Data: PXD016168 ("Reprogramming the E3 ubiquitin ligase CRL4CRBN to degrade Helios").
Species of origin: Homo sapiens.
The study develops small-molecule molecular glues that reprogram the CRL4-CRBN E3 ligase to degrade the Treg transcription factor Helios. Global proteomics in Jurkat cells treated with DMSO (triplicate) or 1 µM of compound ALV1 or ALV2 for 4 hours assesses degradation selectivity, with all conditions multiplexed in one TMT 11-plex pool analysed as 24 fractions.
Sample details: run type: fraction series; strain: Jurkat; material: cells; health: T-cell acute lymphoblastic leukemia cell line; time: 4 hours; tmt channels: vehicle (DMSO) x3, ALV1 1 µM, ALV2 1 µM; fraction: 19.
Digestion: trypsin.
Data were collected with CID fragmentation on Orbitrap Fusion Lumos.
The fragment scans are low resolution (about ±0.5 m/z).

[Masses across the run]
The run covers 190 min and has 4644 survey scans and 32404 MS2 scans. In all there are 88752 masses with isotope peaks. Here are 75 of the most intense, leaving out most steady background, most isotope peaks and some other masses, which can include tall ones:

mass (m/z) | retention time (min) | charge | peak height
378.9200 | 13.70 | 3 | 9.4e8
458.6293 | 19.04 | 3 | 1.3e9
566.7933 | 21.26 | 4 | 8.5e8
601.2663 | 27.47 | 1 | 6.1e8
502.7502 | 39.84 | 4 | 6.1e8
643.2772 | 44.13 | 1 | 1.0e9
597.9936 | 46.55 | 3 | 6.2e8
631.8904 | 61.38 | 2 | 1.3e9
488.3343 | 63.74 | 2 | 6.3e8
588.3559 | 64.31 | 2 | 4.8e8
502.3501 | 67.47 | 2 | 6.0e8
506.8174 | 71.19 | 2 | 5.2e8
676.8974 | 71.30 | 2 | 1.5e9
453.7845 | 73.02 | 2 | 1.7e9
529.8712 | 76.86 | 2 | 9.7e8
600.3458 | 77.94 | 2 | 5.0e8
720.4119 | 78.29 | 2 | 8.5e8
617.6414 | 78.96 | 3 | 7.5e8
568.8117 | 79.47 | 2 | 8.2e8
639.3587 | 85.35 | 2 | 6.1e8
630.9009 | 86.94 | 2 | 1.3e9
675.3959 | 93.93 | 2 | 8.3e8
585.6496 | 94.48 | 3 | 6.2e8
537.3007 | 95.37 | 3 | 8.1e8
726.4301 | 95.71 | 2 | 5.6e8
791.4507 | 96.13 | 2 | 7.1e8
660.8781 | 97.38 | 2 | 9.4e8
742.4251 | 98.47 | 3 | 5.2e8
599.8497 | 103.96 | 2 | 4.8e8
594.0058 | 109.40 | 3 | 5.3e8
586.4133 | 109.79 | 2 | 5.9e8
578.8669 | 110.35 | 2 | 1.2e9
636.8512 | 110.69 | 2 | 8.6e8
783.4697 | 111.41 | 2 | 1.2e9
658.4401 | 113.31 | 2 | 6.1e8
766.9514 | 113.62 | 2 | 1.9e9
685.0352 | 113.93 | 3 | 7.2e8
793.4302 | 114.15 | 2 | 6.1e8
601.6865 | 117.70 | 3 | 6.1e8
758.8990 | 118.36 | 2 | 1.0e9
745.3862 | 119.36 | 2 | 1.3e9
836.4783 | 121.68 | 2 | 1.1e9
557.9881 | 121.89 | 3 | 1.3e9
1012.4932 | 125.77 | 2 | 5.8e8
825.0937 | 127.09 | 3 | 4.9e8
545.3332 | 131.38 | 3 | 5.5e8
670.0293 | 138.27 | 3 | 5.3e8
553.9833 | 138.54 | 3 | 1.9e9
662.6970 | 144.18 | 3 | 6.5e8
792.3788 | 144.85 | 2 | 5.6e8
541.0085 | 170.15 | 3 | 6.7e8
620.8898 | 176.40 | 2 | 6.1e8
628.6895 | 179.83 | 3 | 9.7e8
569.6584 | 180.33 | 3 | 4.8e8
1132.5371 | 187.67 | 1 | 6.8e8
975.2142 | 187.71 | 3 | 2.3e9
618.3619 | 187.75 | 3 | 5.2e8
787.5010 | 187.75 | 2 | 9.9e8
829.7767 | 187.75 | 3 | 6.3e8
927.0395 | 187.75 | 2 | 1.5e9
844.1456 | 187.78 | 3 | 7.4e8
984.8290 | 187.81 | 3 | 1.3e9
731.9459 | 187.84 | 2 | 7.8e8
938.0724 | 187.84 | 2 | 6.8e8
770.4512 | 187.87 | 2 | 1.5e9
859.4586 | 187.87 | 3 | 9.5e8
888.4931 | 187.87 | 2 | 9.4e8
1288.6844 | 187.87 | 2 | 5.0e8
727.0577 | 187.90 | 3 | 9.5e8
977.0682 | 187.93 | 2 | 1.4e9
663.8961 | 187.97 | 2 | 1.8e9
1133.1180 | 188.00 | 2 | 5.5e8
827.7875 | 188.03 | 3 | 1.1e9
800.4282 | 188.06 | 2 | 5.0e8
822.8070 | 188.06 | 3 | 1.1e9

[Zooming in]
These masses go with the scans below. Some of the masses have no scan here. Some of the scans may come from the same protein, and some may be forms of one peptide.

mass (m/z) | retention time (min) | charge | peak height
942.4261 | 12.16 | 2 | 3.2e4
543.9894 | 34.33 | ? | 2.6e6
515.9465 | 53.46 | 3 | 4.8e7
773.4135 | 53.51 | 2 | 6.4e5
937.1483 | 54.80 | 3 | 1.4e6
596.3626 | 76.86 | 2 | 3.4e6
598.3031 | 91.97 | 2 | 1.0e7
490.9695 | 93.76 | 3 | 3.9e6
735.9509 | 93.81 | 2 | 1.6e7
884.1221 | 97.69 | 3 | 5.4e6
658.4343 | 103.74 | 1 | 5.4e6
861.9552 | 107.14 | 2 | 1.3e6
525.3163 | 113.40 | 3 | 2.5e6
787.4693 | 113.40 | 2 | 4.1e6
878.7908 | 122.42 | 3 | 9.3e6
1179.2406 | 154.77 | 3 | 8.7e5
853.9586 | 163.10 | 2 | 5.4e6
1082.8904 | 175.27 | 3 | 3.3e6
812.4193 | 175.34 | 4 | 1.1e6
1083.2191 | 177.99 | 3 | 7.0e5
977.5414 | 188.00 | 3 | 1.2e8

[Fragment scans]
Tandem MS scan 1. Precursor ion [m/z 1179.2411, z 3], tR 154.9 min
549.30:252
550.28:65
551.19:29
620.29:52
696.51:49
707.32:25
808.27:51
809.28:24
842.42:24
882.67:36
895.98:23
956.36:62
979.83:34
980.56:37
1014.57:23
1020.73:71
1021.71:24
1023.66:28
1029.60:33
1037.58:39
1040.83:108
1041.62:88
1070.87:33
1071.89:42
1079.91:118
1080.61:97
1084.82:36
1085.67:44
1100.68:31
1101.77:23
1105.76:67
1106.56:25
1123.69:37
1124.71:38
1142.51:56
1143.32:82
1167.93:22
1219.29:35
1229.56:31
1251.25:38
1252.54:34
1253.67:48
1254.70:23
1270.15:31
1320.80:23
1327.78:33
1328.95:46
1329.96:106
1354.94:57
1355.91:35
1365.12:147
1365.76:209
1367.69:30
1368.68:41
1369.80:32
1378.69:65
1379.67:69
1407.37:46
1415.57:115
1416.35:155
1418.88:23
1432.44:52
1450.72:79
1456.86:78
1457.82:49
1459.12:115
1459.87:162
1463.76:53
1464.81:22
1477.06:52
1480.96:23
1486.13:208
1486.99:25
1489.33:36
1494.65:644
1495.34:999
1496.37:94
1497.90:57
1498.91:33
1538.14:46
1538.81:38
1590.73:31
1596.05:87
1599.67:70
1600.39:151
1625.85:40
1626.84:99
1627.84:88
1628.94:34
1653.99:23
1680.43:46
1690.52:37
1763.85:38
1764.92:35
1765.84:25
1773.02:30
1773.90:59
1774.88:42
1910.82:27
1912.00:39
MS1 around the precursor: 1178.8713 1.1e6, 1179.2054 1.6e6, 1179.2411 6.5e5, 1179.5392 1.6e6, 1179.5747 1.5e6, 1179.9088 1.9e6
Candidate: (tmt)-EVGGQGAGNTGGLEPVHPASLPDSSLATSAPLC(cam)C(cam) [90%]
Protein: Interferon regulatory factor 2-binding protein 2 (IRF2BP2, Q7Z5L9)
Peak labels: 549.30 is y4, 550.28 is y4 M+1, 620.29 is y5, 707.32 is y6, 1040.83 is y20²⁺, 1079.91 is b21²⁺, 1100.68 is b10, 1101.77 is b10 M+1, 1327.78 is b13, 1354.94 is y27²⁺, 1365.12 is b27²⁺, 1378.69 is y13, 1379.67 is y13 M+1, 1415.57 is b28²⁺, 1418.88 is y29²⁺, 1456.86 is b14, 1457.82 is b14 M+1, 1459.12 is b29²⁺, 1494.65 is b30²⁺

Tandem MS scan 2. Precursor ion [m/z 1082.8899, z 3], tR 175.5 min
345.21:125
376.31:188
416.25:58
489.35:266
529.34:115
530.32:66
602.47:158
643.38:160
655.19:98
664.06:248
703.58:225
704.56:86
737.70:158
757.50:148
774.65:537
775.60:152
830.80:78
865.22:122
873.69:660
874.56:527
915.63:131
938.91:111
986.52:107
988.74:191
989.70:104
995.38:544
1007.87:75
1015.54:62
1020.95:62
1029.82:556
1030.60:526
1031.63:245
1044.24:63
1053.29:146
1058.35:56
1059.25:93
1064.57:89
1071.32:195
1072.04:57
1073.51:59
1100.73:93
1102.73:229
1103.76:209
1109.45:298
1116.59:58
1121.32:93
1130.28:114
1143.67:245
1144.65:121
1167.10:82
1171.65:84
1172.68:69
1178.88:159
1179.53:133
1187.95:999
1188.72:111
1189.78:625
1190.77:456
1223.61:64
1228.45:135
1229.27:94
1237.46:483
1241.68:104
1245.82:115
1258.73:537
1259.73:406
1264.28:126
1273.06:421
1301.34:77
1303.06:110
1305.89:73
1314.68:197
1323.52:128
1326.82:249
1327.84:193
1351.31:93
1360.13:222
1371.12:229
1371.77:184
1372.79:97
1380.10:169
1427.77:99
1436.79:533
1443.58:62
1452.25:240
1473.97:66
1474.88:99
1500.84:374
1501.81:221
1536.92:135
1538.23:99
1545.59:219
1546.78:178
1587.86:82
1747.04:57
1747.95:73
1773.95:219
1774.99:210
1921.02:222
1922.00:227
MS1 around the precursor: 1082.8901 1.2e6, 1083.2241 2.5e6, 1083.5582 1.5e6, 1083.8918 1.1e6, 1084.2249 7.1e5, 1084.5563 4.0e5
Candidate: (tmt)-DALNNGTDIDLESGEFHSNDVATLLK(tmt) [99%]
Protein: Rho GTPase-activating protein 19 (ARHGAP19, Q14CB8)
Peak labels: 345.21 is b1, 376.31 is y1, 416.25 is b2, 489.35 is y2, 529.34 is b3, 602.47 is y3, 643.38 is b4, 664.06 is y10²⁺ or y16³⁺, 703.58 is y4, 704.56 is y4 M+1, 737.70 is y11²⁺, 757.50 is b5, 774.65 is y5, 775.60 is y5 M+1, 865.22 is y14-H2O²⁺, 873.69 is y6, 915.63 is b7, 988.74 is y7, 989.70 is y7 M+1, 995.38 is y16²⁺, 1029.82 is b17²⁺, 1102.73 is y8, 1109.45 is y18²⁺, 1121.32 is b19-H2O²⁺, 1130.28 is b19²⁺, 1143.67 is b9, 1144.65 is b9 M+1, 1167.10 is y19²⁺, 1187.95 is b20²⁺, 1189.78 is y9, 1190.77 is y9 M+1, 1237.46 is b21²⁺, 1241.68 is b10-NH3, 1245.82 is y21²⁺, 1258.73 is b10, 1259.73 is b10 M+1, 1273.06 is b22²⁺, 1303.06 is y22²⁺, 1323.52 is b23²⁺, 1326.82 is y10, 1327.84 is y10 M+1, 1360.13 is y23²⁺, 1371.77 is b11, 1372.79 is b11 M+1, 1473.97 is y11, 1500.84 is b12, 1501.81 is b12 M+1, 1587.86 is b13, 1747.04 is y14, 1747.95 is y14 M+1, 1773.95 is b15, 1774.99 is b15 M+1, 1921.02 is b16, 1922.00 is b16 M+1

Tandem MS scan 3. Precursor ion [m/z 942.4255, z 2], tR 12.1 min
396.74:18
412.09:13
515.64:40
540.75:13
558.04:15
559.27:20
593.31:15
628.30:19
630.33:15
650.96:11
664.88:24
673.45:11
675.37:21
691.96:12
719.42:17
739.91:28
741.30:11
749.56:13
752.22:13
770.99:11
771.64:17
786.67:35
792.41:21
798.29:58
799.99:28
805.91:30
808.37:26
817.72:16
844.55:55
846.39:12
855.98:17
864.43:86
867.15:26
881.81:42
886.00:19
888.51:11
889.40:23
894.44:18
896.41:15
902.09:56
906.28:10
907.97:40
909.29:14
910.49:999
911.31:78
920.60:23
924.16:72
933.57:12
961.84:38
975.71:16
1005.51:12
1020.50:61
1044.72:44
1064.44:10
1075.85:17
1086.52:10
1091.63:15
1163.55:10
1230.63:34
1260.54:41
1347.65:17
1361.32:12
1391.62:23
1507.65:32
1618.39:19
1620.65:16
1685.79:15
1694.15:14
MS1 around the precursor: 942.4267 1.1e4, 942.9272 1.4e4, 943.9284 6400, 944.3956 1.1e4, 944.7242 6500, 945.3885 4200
Candidate: (tmt)-M(ox)C(cam)SPSPDATSGTGSQR [90%]
Protein: Centrosomal protein of 78 kDa (CEP78, Q5JTW2)
Peak labels: 675.37 is y7-NH3, 808.37 is b5, 864.43 is y9, 1020.50 is b7, 1260.54 is y13, 1507.65 is y15

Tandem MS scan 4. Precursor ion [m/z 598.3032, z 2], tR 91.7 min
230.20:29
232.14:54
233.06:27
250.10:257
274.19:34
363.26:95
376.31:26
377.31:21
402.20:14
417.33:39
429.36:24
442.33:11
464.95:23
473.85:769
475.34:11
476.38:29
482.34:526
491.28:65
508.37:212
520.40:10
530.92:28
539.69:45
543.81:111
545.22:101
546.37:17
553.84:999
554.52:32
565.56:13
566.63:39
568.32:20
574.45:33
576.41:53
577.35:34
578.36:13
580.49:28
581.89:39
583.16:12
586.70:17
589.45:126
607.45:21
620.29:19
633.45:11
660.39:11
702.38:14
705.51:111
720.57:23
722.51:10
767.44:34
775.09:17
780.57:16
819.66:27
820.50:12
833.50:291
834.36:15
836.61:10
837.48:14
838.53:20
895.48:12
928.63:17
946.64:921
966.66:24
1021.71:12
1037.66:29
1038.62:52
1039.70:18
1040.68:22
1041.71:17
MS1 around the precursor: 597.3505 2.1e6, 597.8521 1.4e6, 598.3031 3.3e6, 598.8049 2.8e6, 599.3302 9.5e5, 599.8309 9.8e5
Candidate: (tmt)-AQFEQLC(cam)A [99%]
Protein: Heat shock 70 kDa protein 4L (HSPA4L, O95757)
Peak labels: 232.14 is y2-H2O, 250.10 is y2, 363.26 is y3, 429.36 is b2, 491.28 is y4, 576.41 is b3, 589.45 is prec-H2O²⁺, 705.51 is b4, 767.44 is y6, 833.50 is b5, 834.36 is b5 M+1, 946.64 is b6

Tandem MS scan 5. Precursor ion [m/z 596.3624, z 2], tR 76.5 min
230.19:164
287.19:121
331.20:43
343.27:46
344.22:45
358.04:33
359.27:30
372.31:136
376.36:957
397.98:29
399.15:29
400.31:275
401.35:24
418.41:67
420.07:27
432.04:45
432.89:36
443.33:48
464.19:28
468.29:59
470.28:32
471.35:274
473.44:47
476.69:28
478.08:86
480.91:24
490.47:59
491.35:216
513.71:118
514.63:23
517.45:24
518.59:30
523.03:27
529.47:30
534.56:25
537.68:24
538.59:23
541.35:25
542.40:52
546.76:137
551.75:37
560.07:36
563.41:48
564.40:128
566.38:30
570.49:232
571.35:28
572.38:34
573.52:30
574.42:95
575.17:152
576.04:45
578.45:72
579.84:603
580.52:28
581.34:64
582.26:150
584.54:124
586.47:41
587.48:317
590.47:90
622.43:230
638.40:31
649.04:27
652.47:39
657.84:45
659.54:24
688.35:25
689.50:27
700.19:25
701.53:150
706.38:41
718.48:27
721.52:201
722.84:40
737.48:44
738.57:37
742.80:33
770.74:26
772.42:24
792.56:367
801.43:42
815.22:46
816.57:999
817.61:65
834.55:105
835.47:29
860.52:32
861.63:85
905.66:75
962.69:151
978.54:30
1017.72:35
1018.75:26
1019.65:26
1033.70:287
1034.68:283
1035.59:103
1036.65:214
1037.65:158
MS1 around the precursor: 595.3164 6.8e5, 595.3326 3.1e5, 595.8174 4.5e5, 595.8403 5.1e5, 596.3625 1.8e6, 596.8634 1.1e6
Candidate: (tmt)-GIAVMDK(tmt) [80%]; else (tmt)-GLAVMDK(tmt) [15%]
Protein: Sideroflexin-4 (SFXN4, Q6P4A7) (or a close relative)
Peak labels (first sequence): 287.19 is b1, 372.31 is a2, 376.36 is y1, 400.31 is b2, 401.35 is b2 M+1, 443.33 is a3, 471.35 is b3, 491.35 is y2, 570.49 is b4, 571.35 is b4 M+1, 587.48 is prec-H2O²⁺, 622.43 is y3, 701.53 is b5, 721.52 is y4, 792.56 is y5, 816.57 is b6, 817.61 is b6 M+1, 905.66 is y6

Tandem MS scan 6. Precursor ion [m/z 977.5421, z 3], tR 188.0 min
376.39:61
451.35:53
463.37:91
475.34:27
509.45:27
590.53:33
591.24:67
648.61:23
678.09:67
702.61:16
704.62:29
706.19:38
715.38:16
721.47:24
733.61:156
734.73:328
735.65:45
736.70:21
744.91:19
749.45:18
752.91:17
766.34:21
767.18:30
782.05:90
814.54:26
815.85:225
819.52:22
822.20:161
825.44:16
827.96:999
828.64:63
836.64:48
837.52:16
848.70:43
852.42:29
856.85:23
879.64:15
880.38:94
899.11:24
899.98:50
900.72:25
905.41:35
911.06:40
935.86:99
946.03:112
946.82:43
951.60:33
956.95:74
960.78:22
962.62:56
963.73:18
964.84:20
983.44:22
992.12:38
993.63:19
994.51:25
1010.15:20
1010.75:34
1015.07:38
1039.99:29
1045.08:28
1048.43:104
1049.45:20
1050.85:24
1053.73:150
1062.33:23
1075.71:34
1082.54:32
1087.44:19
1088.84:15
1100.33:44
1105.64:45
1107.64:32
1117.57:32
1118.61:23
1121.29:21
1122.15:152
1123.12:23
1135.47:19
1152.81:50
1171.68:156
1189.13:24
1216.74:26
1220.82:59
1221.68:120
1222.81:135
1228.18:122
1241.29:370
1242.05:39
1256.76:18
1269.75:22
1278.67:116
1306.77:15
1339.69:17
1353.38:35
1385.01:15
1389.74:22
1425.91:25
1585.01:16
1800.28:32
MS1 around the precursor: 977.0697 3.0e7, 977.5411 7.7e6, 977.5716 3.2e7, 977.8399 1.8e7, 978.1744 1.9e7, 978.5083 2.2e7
Candidate: unknown

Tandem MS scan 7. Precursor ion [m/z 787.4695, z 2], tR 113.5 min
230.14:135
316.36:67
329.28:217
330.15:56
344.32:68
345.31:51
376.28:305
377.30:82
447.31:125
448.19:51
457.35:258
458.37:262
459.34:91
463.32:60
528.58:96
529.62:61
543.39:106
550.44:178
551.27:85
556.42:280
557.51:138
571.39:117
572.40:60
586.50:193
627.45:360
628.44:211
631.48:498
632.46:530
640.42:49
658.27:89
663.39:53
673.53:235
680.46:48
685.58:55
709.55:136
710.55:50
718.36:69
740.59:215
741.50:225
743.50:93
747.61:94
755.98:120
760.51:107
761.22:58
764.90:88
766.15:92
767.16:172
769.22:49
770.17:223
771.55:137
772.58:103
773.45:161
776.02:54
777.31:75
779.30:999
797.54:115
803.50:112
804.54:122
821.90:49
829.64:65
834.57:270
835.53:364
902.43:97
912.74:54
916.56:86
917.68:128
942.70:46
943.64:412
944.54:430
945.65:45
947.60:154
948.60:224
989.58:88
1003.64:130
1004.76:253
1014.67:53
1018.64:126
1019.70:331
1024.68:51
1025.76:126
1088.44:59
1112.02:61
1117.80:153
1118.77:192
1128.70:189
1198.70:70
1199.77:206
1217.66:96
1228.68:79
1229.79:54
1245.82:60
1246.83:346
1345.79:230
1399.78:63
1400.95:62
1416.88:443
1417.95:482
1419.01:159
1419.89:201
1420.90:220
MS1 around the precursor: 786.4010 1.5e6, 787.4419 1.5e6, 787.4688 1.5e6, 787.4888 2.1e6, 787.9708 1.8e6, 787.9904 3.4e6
Candidate: (tmt)-NNLSLGDALAK(tmt) [99%]
Protein: Patatin-like phospholipase domain-containing protein 2 (PNPLA2, Q96AD5)
Peak labels: 316.36 is a1, 344.32 is b1, 376.28 is y1, 377.30 is y1 M+1, 447.31 is y2, 448.19 is y2 M+1, 458.37 is b2, 459.34 is b2 M+1, 543.39 is a3 or y3-NH3, 571.39 is b3, 572.40 is b3 M+1, 631.48 is y4, 640.42 is b4-H2O, 658.27 is b4, 771.55 is b5, 803.50 is y6, 916.56 is y7, 943.64 is b7, 1003.64 is y8, 1014.67 is b8, 1198.70 is b10

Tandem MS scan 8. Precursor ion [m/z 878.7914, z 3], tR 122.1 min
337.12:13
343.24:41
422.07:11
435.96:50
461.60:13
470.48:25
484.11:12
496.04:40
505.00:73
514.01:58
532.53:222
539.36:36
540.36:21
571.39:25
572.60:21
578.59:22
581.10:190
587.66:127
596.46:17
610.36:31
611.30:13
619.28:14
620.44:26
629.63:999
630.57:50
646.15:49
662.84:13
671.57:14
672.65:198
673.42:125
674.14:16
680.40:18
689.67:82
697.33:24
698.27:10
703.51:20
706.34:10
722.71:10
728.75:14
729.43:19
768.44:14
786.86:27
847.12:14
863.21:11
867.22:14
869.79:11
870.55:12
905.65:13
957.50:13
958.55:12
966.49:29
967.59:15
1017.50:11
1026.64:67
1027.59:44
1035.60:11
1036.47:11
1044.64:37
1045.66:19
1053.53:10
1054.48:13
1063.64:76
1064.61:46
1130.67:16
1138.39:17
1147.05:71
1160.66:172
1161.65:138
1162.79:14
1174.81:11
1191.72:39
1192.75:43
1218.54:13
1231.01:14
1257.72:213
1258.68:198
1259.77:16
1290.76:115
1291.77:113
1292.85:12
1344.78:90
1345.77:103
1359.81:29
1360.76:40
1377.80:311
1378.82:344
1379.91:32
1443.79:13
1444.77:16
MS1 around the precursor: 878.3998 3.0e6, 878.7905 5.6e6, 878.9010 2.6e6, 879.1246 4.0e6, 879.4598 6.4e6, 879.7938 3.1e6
Candidate: (tmt)-IPMTPTSSFVSPPPPTASPHSNR [99%]
Protein: Interferon regulatory factor 2-binding protein 2 (IRF2BP2, Q7Z5L9)
Peak labels: 343.24 is b1, 532.53 is y10²⁺, 571.39 is b3, 581.10 is y11²⁺, 610.36 is y5, 611.30 is y5 M+1, 620.44 is y12-H2O²⁺, 629.63 is y12²⁺, 672.65 is b4 or y13²⁺, 689.67 is b11²⁺, 697.33 is y6, 698.27 is y6 M+1, 966.49 is y9, 967.59 is y9 M+1, 1026.64 is b8-H2O, 1027.59 is b8-H2O M+1, 1044.64 is b8, 1045.66 is b8 M+1, 1063.64 is y10, 1064.61 is y10 M+1, 1160.66 is y11, 1161.65 is y11 M+1, 1191.72 is b9, 1257.72 is y12, 1258.68 is y12 M+1, 1290.76 is b10, 1291.77 is b10 M+1, 1344.78 is y13, 1359.81 is b11-H2O, 1377.80 is b11

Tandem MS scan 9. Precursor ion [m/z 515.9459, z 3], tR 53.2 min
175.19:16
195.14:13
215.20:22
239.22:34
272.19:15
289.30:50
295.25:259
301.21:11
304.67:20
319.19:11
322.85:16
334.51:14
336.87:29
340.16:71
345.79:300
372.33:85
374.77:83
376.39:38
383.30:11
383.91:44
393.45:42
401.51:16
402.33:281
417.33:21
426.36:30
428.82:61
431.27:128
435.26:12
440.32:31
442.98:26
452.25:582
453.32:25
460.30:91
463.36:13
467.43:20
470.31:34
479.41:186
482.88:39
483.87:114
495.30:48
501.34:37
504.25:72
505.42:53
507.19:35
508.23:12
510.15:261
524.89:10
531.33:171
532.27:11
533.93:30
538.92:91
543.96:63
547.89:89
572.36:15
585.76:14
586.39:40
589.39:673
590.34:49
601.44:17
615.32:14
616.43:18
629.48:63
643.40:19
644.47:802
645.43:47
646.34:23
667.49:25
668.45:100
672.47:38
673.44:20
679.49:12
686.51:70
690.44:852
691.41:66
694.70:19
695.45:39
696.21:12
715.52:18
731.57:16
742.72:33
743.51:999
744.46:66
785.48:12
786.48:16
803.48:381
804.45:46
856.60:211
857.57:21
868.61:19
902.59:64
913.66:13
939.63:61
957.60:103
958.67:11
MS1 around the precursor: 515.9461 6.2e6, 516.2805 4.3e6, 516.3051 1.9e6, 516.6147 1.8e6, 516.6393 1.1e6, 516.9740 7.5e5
Candidate: (tmt)-DDALVITHYNR [99%]
Protein: Zinc finger protein ZPR1 (ZPR1, O75312)
Peak labels: 289.30 is y2, 295.25 is y4²⁺, 345.79 is y5²⁺, 372.33 is b5²⁺, 402.33 is y6²⁺, 428.82 is b6²⁺, 452.25 is y3, 453.32 is y3 M+1, 460.30 is b2, 479.41 is b7²⁺, 510.15 is prec-H2O³⁺, 531.33 is b3, 532.27 is b3 M+1, 538.92 is b8-H2O²⁺, 543.96 is y9²⁺, 547.89 is b8²⁺, 589.39 is y4, 590.34 is y4 M+1, 629.48 is b9²⁺, 644.47 is b4, 645.43 is b4 M+1, 686.51 is b10²⁺, 690.44 is y5, 691.41 is y5 M+1, 743.51 is b5, 744.46 is b5 M+1, 803.48 is y6, 804.45 is y6 M+1, 856.60 is b6, 857.57 is b6 M+1, 902.59 is y7, 939.63 is b7-H2O, 957.60 is b7, 958.67 is b7 M+1

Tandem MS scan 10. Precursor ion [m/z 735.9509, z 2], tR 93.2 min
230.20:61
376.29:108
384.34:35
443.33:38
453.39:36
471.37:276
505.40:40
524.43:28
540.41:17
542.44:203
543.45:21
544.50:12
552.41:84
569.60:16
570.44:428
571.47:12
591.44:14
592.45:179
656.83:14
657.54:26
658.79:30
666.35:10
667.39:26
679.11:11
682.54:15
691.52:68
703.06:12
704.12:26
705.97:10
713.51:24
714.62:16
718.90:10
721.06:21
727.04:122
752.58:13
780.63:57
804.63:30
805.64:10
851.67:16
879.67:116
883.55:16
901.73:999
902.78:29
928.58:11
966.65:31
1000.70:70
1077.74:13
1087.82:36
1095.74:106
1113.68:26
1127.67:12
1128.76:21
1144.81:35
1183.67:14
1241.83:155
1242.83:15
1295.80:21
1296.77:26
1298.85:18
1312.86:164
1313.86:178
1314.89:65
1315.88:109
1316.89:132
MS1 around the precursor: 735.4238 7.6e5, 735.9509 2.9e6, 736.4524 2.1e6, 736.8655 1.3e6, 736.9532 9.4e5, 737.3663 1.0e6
Candidate: (tmt)-PGSVPLVSEK(tmt) [99%]
Protein: DDB1- and CUL4-associated factor 13 (DCAF13, Q9NV06)
Peak labels: 376.29 is y1, 384.34 is b2, 443.33 is a3, 453.39 is b3-H2O, 471.37 is b3, 505.40 is y2, 542.44 is a4, 552.41 is b4-H2O, 570.44 is b4, 571.47 is b4 M+1, 592.45 is y3, 667.39 is b5, 691.52 is y4, 727.04 is prec-H2O²⁺, 780.63 is b6, 804.63 is y5, 805.64 is y5 M+1, 879.67 is b7, 901.73 is y6, 902.78 is y6 M+1, 966.65 is b8, 1000.70 is y7, 1077.74 is b9-H2O, 1087.82 is y8, 1095.74 is b9, 1144.81 is y9

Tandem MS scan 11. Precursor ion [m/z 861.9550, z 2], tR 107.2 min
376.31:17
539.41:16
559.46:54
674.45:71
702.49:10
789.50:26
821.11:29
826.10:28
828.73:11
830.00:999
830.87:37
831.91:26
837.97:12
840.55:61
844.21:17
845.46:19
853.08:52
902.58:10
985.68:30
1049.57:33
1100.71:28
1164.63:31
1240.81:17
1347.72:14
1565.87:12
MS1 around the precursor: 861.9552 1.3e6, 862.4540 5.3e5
Candidate: (tmt)-TLDDM(ox)ISYYK(tmt) [99%]
Protein: Coiled-coil domain-containing protein 174 (CCDC174, Q6PII3)
Peak labels: 376.31 is y1, 539.41 is y2, 559.46 is b3, 674.45 is b4, 702.49 is y3, 789.50 is y4, 853.08 is prec-H2O²⁺, 902.58 is y5, 1049.57 is y6, 1164.63 is y7, 1347.72 is b9

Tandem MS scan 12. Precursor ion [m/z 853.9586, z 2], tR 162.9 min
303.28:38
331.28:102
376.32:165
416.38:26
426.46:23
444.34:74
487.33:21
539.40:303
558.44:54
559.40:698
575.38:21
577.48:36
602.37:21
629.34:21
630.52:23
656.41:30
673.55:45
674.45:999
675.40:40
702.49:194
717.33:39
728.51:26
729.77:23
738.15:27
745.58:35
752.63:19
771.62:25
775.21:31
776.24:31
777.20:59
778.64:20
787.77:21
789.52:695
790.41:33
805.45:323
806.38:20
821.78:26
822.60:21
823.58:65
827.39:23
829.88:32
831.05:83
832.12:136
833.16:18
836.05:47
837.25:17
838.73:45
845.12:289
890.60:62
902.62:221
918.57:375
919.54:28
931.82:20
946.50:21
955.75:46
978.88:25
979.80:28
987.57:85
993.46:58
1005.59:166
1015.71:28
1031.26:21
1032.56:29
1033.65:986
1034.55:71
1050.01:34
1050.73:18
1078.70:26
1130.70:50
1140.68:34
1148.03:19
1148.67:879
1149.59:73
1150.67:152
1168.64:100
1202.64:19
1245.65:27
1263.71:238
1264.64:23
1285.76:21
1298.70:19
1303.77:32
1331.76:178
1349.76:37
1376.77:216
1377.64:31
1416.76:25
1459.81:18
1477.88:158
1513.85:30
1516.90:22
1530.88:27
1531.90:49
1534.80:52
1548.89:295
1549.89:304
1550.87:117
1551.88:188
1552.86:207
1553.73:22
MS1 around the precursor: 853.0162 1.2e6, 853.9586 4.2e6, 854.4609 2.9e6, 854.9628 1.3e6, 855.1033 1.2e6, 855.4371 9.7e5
Against scan 11, the neutral mass is about 15.99 Da lighter. The peaks in common include scan 11's b3, b4, y1, y2, y3, y4 and y5. Shifted by that mass: that scan's b9 to 1331.76, y6 to 1033.65, y7 to 1148.67.
Candidate: (tmt)-TLDDMISYYK(tmt) [99%]
Protein: Coiled-coil domain-containing protein 174 (CCDC174, Q6PII3)
Peak labels: 303.28 is a1, 331.28 is b1, 376.32 is y1, 416.38 is a2, 426.46 is b2-H2O, 444.34 is b2, 539.40 is y2, 559.40 is b3, 656.41 is b4-H2O, 674.45 is b4, 675.40 is b4 M+1, 702.49 is y3, 789.52 is y4, 790.41 is y4 M+1, 805.45 is b5, 806.38 is b5 M+1, 845.12 is prec-H2O²⁺, 890.60 is a6, 902.62 is y5, 918.57 is b6, 919.54 is b6 M+1, 987.57 is b7-H2O, 1005.59 is b7, 1015.71 is y6-H2O, 1033.65 is y6, 1034.55 is y6 M+1, 1130.70 is y7-H2O, 1140.68 is a8, 1148.67 is y7, 1149.59 is y7 M+1, 1150.67 is b8-H2O, 1168.64 is b8, 1245.65 is y8-H2O, 1263.71 is y8, 1264.64 is y8 M+1, 1303.77 is a9, 1331.76 is b9, 1376.77 is y9, 1377.64 is y9 M+1

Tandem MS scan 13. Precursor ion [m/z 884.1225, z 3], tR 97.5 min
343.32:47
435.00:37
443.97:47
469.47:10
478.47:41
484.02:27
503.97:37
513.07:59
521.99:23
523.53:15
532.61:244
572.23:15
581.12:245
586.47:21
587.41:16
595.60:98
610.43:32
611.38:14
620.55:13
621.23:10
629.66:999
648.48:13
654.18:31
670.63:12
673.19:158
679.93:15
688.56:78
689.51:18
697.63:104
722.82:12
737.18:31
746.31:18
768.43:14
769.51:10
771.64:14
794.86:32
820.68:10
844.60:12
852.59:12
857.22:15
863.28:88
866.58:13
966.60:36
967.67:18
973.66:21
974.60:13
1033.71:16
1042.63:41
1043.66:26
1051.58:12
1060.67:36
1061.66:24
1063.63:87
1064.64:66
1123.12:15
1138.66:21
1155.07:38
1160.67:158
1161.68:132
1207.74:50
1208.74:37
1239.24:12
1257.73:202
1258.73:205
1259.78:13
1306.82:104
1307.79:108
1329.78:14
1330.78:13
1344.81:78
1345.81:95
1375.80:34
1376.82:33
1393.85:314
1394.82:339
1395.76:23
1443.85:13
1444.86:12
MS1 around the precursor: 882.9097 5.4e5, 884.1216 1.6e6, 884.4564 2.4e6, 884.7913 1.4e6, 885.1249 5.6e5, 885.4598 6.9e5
Against scan 8, the neutral mass is about 15.99 Da heavier. The peaks in common include that scan's y9, y10, y10²⁺, y11, y11²⁺, y12, y12²⁺ and y13. Moved by the same mass, divided by the ion's charge: scan 8's b8 to 1060.67, b9 to 1207.74, b10 to 1306.82, b11 to 1393.85, b11²⁺ to 697.63.
Candidate: (tmt)-IPM(ox)TPTSSFVSPPPPTASPHSNR [99%]
Protein: Interferon regulatory factor 2-binding protein 2 (IRF2BP2, Q7Z5L9)
Peak labels: 343.32 is b1, 484.02 is y9²⁺, 532.61 is y10²⁺, 581.12 is y11²⁺, 610.43 is y5, 611.38 is y5 M+1, 629.66 is y12²⁺, 673.19 is y13²⁺, 697.63 is b11²⁺, 966.60 is y9, 967.67 is y9 M+1, 973.66 is b7, 974.60 is b7 M+1, 1042.63 is b8-H2O, 1043.66 is b8-H2O M+1, 1060.67 is b8, 1061.66 is b8 M+1, 1063.63 is y10, 1064.64 is y10 M+1, 1160.67 is y11, 1161.68 is y11 M+1, 1207.74 is b9, 1208.74 is b9 M+1, 1257.73 is y12, 1306.82 is b10, 1344.81 is y13, 1375.80 is b11-H2O, 1376.82 is b11-H2O M+1, 1393.85 is b11, 1394.82 is b11 M+1, 1443.85 is y14, 1444.86 is y14 M+1

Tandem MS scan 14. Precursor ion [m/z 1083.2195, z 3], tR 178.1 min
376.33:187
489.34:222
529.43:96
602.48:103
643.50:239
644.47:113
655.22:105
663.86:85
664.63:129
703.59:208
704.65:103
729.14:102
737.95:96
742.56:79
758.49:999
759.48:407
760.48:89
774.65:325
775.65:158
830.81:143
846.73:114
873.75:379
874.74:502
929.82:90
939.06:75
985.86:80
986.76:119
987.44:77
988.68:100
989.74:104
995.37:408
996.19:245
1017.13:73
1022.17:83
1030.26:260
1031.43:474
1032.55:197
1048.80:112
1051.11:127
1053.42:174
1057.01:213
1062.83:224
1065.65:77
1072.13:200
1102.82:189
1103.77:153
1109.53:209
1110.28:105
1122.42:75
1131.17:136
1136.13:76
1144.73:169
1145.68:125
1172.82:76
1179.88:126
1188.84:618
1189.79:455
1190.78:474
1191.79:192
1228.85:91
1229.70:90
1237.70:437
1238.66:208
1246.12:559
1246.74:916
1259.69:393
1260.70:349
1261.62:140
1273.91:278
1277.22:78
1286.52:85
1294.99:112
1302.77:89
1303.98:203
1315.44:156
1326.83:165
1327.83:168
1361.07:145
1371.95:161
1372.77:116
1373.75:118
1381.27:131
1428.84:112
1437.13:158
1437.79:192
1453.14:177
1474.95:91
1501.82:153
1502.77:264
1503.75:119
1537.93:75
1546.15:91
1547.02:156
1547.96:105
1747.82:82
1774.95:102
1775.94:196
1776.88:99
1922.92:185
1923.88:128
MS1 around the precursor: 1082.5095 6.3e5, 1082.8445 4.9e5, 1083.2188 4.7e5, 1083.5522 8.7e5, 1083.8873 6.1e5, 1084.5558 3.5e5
Candidate: (tmt)-DALNN(deam)GTDIDLESGEFHSNDVATLLK(tmt) [45%]; else (tmt)-DALNNGTDIDLESGEFHSN(deam)DVATLLK(tmt) [30%]; else (tmt)-DALN(deam)NGTDIDLESGEFHSNDVATLLK(tmt) [5%]
Protein: Rho GTPase-activating protein 19 (ARHGAP19, Q14CB8), if the peptide is right
Peak labels (first sequence): 376.33 is y1, 489.34 is y2, 529.43 is b3, 602.48 is y3, 643.50 is b4, 644.47 is b4 M+1, 703.59 is y4, 704.65 is y4 M+1, 758.49 is b5, 759.48 is b5 M+1, 774.65 is y5, 775.65 is y5 M+1, 830.81 is y13²⁺ or y21³⁺, 873.75 is y6, 988.68 is y7, 995.37 is y16²⁺, 1030.26 is b17²⁺, 1031.43 is b8, 1032.55 is b8 M+1, 1102.82 is y8, 1103.77 is y8 M+1, 1144.73 is b9, 1145.68 is b9 M+1, 1172.82 is y9-NH3, 1189.79 is y9, 1228.85 is b21-H2O²⁺, 1237.70 is b21²⁺, 1246.12 is y21²⁺, 1259.69 is b10, 1260.70 is b10 M+1, 1326.83 is y10, 1327.83 is y10 M+1, 1501.82 is b12, 1774.95 is b15

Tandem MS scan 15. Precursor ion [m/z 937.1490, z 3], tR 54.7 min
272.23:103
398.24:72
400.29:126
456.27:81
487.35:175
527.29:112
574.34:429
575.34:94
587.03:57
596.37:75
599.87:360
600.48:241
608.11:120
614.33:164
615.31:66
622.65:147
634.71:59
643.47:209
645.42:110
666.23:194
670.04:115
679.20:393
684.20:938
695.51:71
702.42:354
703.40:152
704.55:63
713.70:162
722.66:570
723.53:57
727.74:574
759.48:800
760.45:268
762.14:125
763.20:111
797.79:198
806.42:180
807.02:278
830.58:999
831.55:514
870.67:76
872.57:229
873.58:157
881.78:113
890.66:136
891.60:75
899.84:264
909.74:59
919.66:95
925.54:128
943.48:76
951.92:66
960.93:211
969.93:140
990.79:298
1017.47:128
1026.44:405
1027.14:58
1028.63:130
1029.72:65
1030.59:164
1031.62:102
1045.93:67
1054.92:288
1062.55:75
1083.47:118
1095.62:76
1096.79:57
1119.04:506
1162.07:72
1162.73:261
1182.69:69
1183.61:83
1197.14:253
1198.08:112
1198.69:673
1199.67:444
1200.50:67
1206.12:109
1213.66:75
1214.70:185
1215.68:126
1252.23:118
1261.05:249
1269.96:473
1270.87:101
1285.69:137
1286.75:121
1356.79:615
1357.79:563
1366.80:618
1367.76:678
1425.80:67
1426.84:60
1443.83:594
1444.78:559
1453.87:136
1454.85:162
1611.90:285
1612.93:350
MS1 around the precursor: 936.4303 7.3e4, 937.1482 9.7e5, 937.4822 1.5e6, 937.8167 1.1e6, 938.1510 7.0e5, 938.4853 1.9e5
Candidate: (ac)-ASGSAGK(tmt)PTGEAASPAPASAIGGASSQPR [99%]
Protein: Talin rod domain-containing protein 1 (TLNRD1, Q9H1K6)
Peak labels: 272.23 is y2, 398.24 is b5-H2O, 400.29 is y3, 487.35 is y4, 574.34 is y5, 575.34 is y5 M+1, 599.87 is y13²⁺, 608.11 is b11²⁺, 643.47 is b12²⁺, 645.42 is y6, 679.20 is b13²⁺, 684.20 is y15²⁺, 702.42 is y7, 703.40 is y7 M+1, 722.66 is b14²⁺, 727.74 is y16²⁺, 759.48 is y8, 760.45 is y8 M+1, 762.14 is b15-H2O²⁺, 806.42 is b16²⁺, 830.58 is b7, 831.55 is b7 M+1, 870.67 is y27³⁺, 872.57 is y9, 873.58 is y9 M+1, 881.78 is b18-H2O²⁺, 890.66 is b18²⁺, 899.84 is y28³⁺, 943.48 is y10, 969.93 is b20²⁺, 990.79 is y22²⁺, 1026.44 is b21²⁺, 1028.63 is b9, 1029.72 is b9 M+1, 1030.59 is y11, 1031.62 is y11 M+1, 1054.92 is b22²⁺, 1083.47 is b23²⁺, 1119.04 is b24²⁺, 1162.07 is b25²⁺, 1198.69 is y13, 1199.67 is y13 M+1, 1214.70 is b11, 1215.68 is b11 M+1, 1269.96 is b27²⁺, 1285.69 is b12, 1286.75 is b12 M+1, 1356.79 is b13, 1357.79 is b13 M+1, 1366.80 is y15, 1425.80 is b14-H2O, 1426.84 is b14-H2O M+1, 1443.83 is b14, 1444.78 is b14 M+1, 1453.87 is y16, 1611.90 is b16, 1612.93 is b16 M+1

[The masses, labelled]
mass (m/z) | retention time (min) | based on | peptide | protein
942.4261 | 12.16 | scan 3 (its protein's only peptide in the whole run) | (tmt)-M(ox)C(cam)SPSPDATSGTGSQR | CEP78 (rests on one peptide)
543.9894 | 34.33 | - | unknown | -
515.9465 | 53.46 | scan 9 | (tmt)-DDALVITHYNR | ZPR1
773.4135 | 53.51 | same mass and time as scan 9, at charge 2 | (tmt)-DDALVITHYNR | ZPR1
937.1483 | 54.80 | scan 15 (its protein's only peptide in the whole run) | (ac)-ASGSAGK(tmt)PTGEAASPAPASAIGGASSQPR | TLNRD1 (rests on one peptide)
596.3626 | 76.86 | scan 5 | (tmt)-GIAVMDK(tmt) (I or L uncertain) | SFXN4 (or a close relative)
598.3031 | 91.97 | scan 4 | (tmt)-AQFEQLC(cam)A | HSPA4L
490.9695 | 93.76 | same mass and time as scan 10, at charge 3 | (tmt)-PGSVPLVSEK(tmt) | DCAF13
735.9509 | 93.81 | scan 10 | (tmt)-PGSVPLVSEK(tmt) | DCAF13
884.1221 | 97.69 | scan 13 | (tmt)-IPM(ox)TPTSSFVSPPPPTASPHSNR | IRF2BP2
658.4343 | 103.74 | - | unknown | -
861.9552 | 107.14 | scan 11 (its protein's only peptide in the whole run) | (tmt)-TLDDM(ox)ISYYK(tmt) | CCDC174 (rests on one peptide)
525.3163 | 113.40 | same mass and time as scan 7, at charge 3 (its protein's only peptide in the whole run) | (tmt)-NNLSLGDALAK(tmt) | PNPLA2 (rests on one peptide)
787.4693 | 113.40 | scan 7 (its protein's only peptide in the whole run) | (tmt)-NNLSLGDALAK(tmt) | PNPLA2 (rests on one peptide)
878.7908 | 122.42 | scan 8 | (tmt)-IPMTPTSSFVSPPPPTASPHSNR | IRF2BP2
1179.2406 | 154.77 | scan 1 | (tmt)-EVGGQGAGNTGGLEPVHPASLPDSSLATSAPLC(cam)C(cam) | IRF2BP2
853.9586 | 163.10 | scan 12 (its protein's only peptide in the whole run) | (tmt)-TLDDMISYYK(tmt) | CCDC174 (rests on one peptide)
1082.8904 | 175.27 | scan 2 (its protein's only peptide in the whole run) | (tmt)-DALNNGTDIDLESGEFHSNDVATLLK(tmt) | ARHGAP19 (rests on one peptide)
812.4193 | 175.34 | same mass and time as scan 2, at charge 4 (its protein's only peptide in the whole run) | (tmt)-DALNNGTDIDLESGEFHSNDVATLLK(tmt) | ARHGAP19 (rests on one peptide)
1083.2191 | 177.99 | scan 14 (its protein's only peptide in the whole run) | (tmt)-DALNN(deam)GTDIDLESGEFHSNDVATLLK(tmt) (only a guess) | ARHGAP19, if the peptide is right (rests on one peptide)
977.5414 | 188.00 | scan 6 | unknown | -

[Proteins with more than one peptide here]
- Scans 1, 8 and 13: 2 peptides of Interferon regulatory factor 2-binding protein 2 (IRF2BP2, Q7Z5L9). These scans cover residues 389-411 and 473-506 of its 587 residues.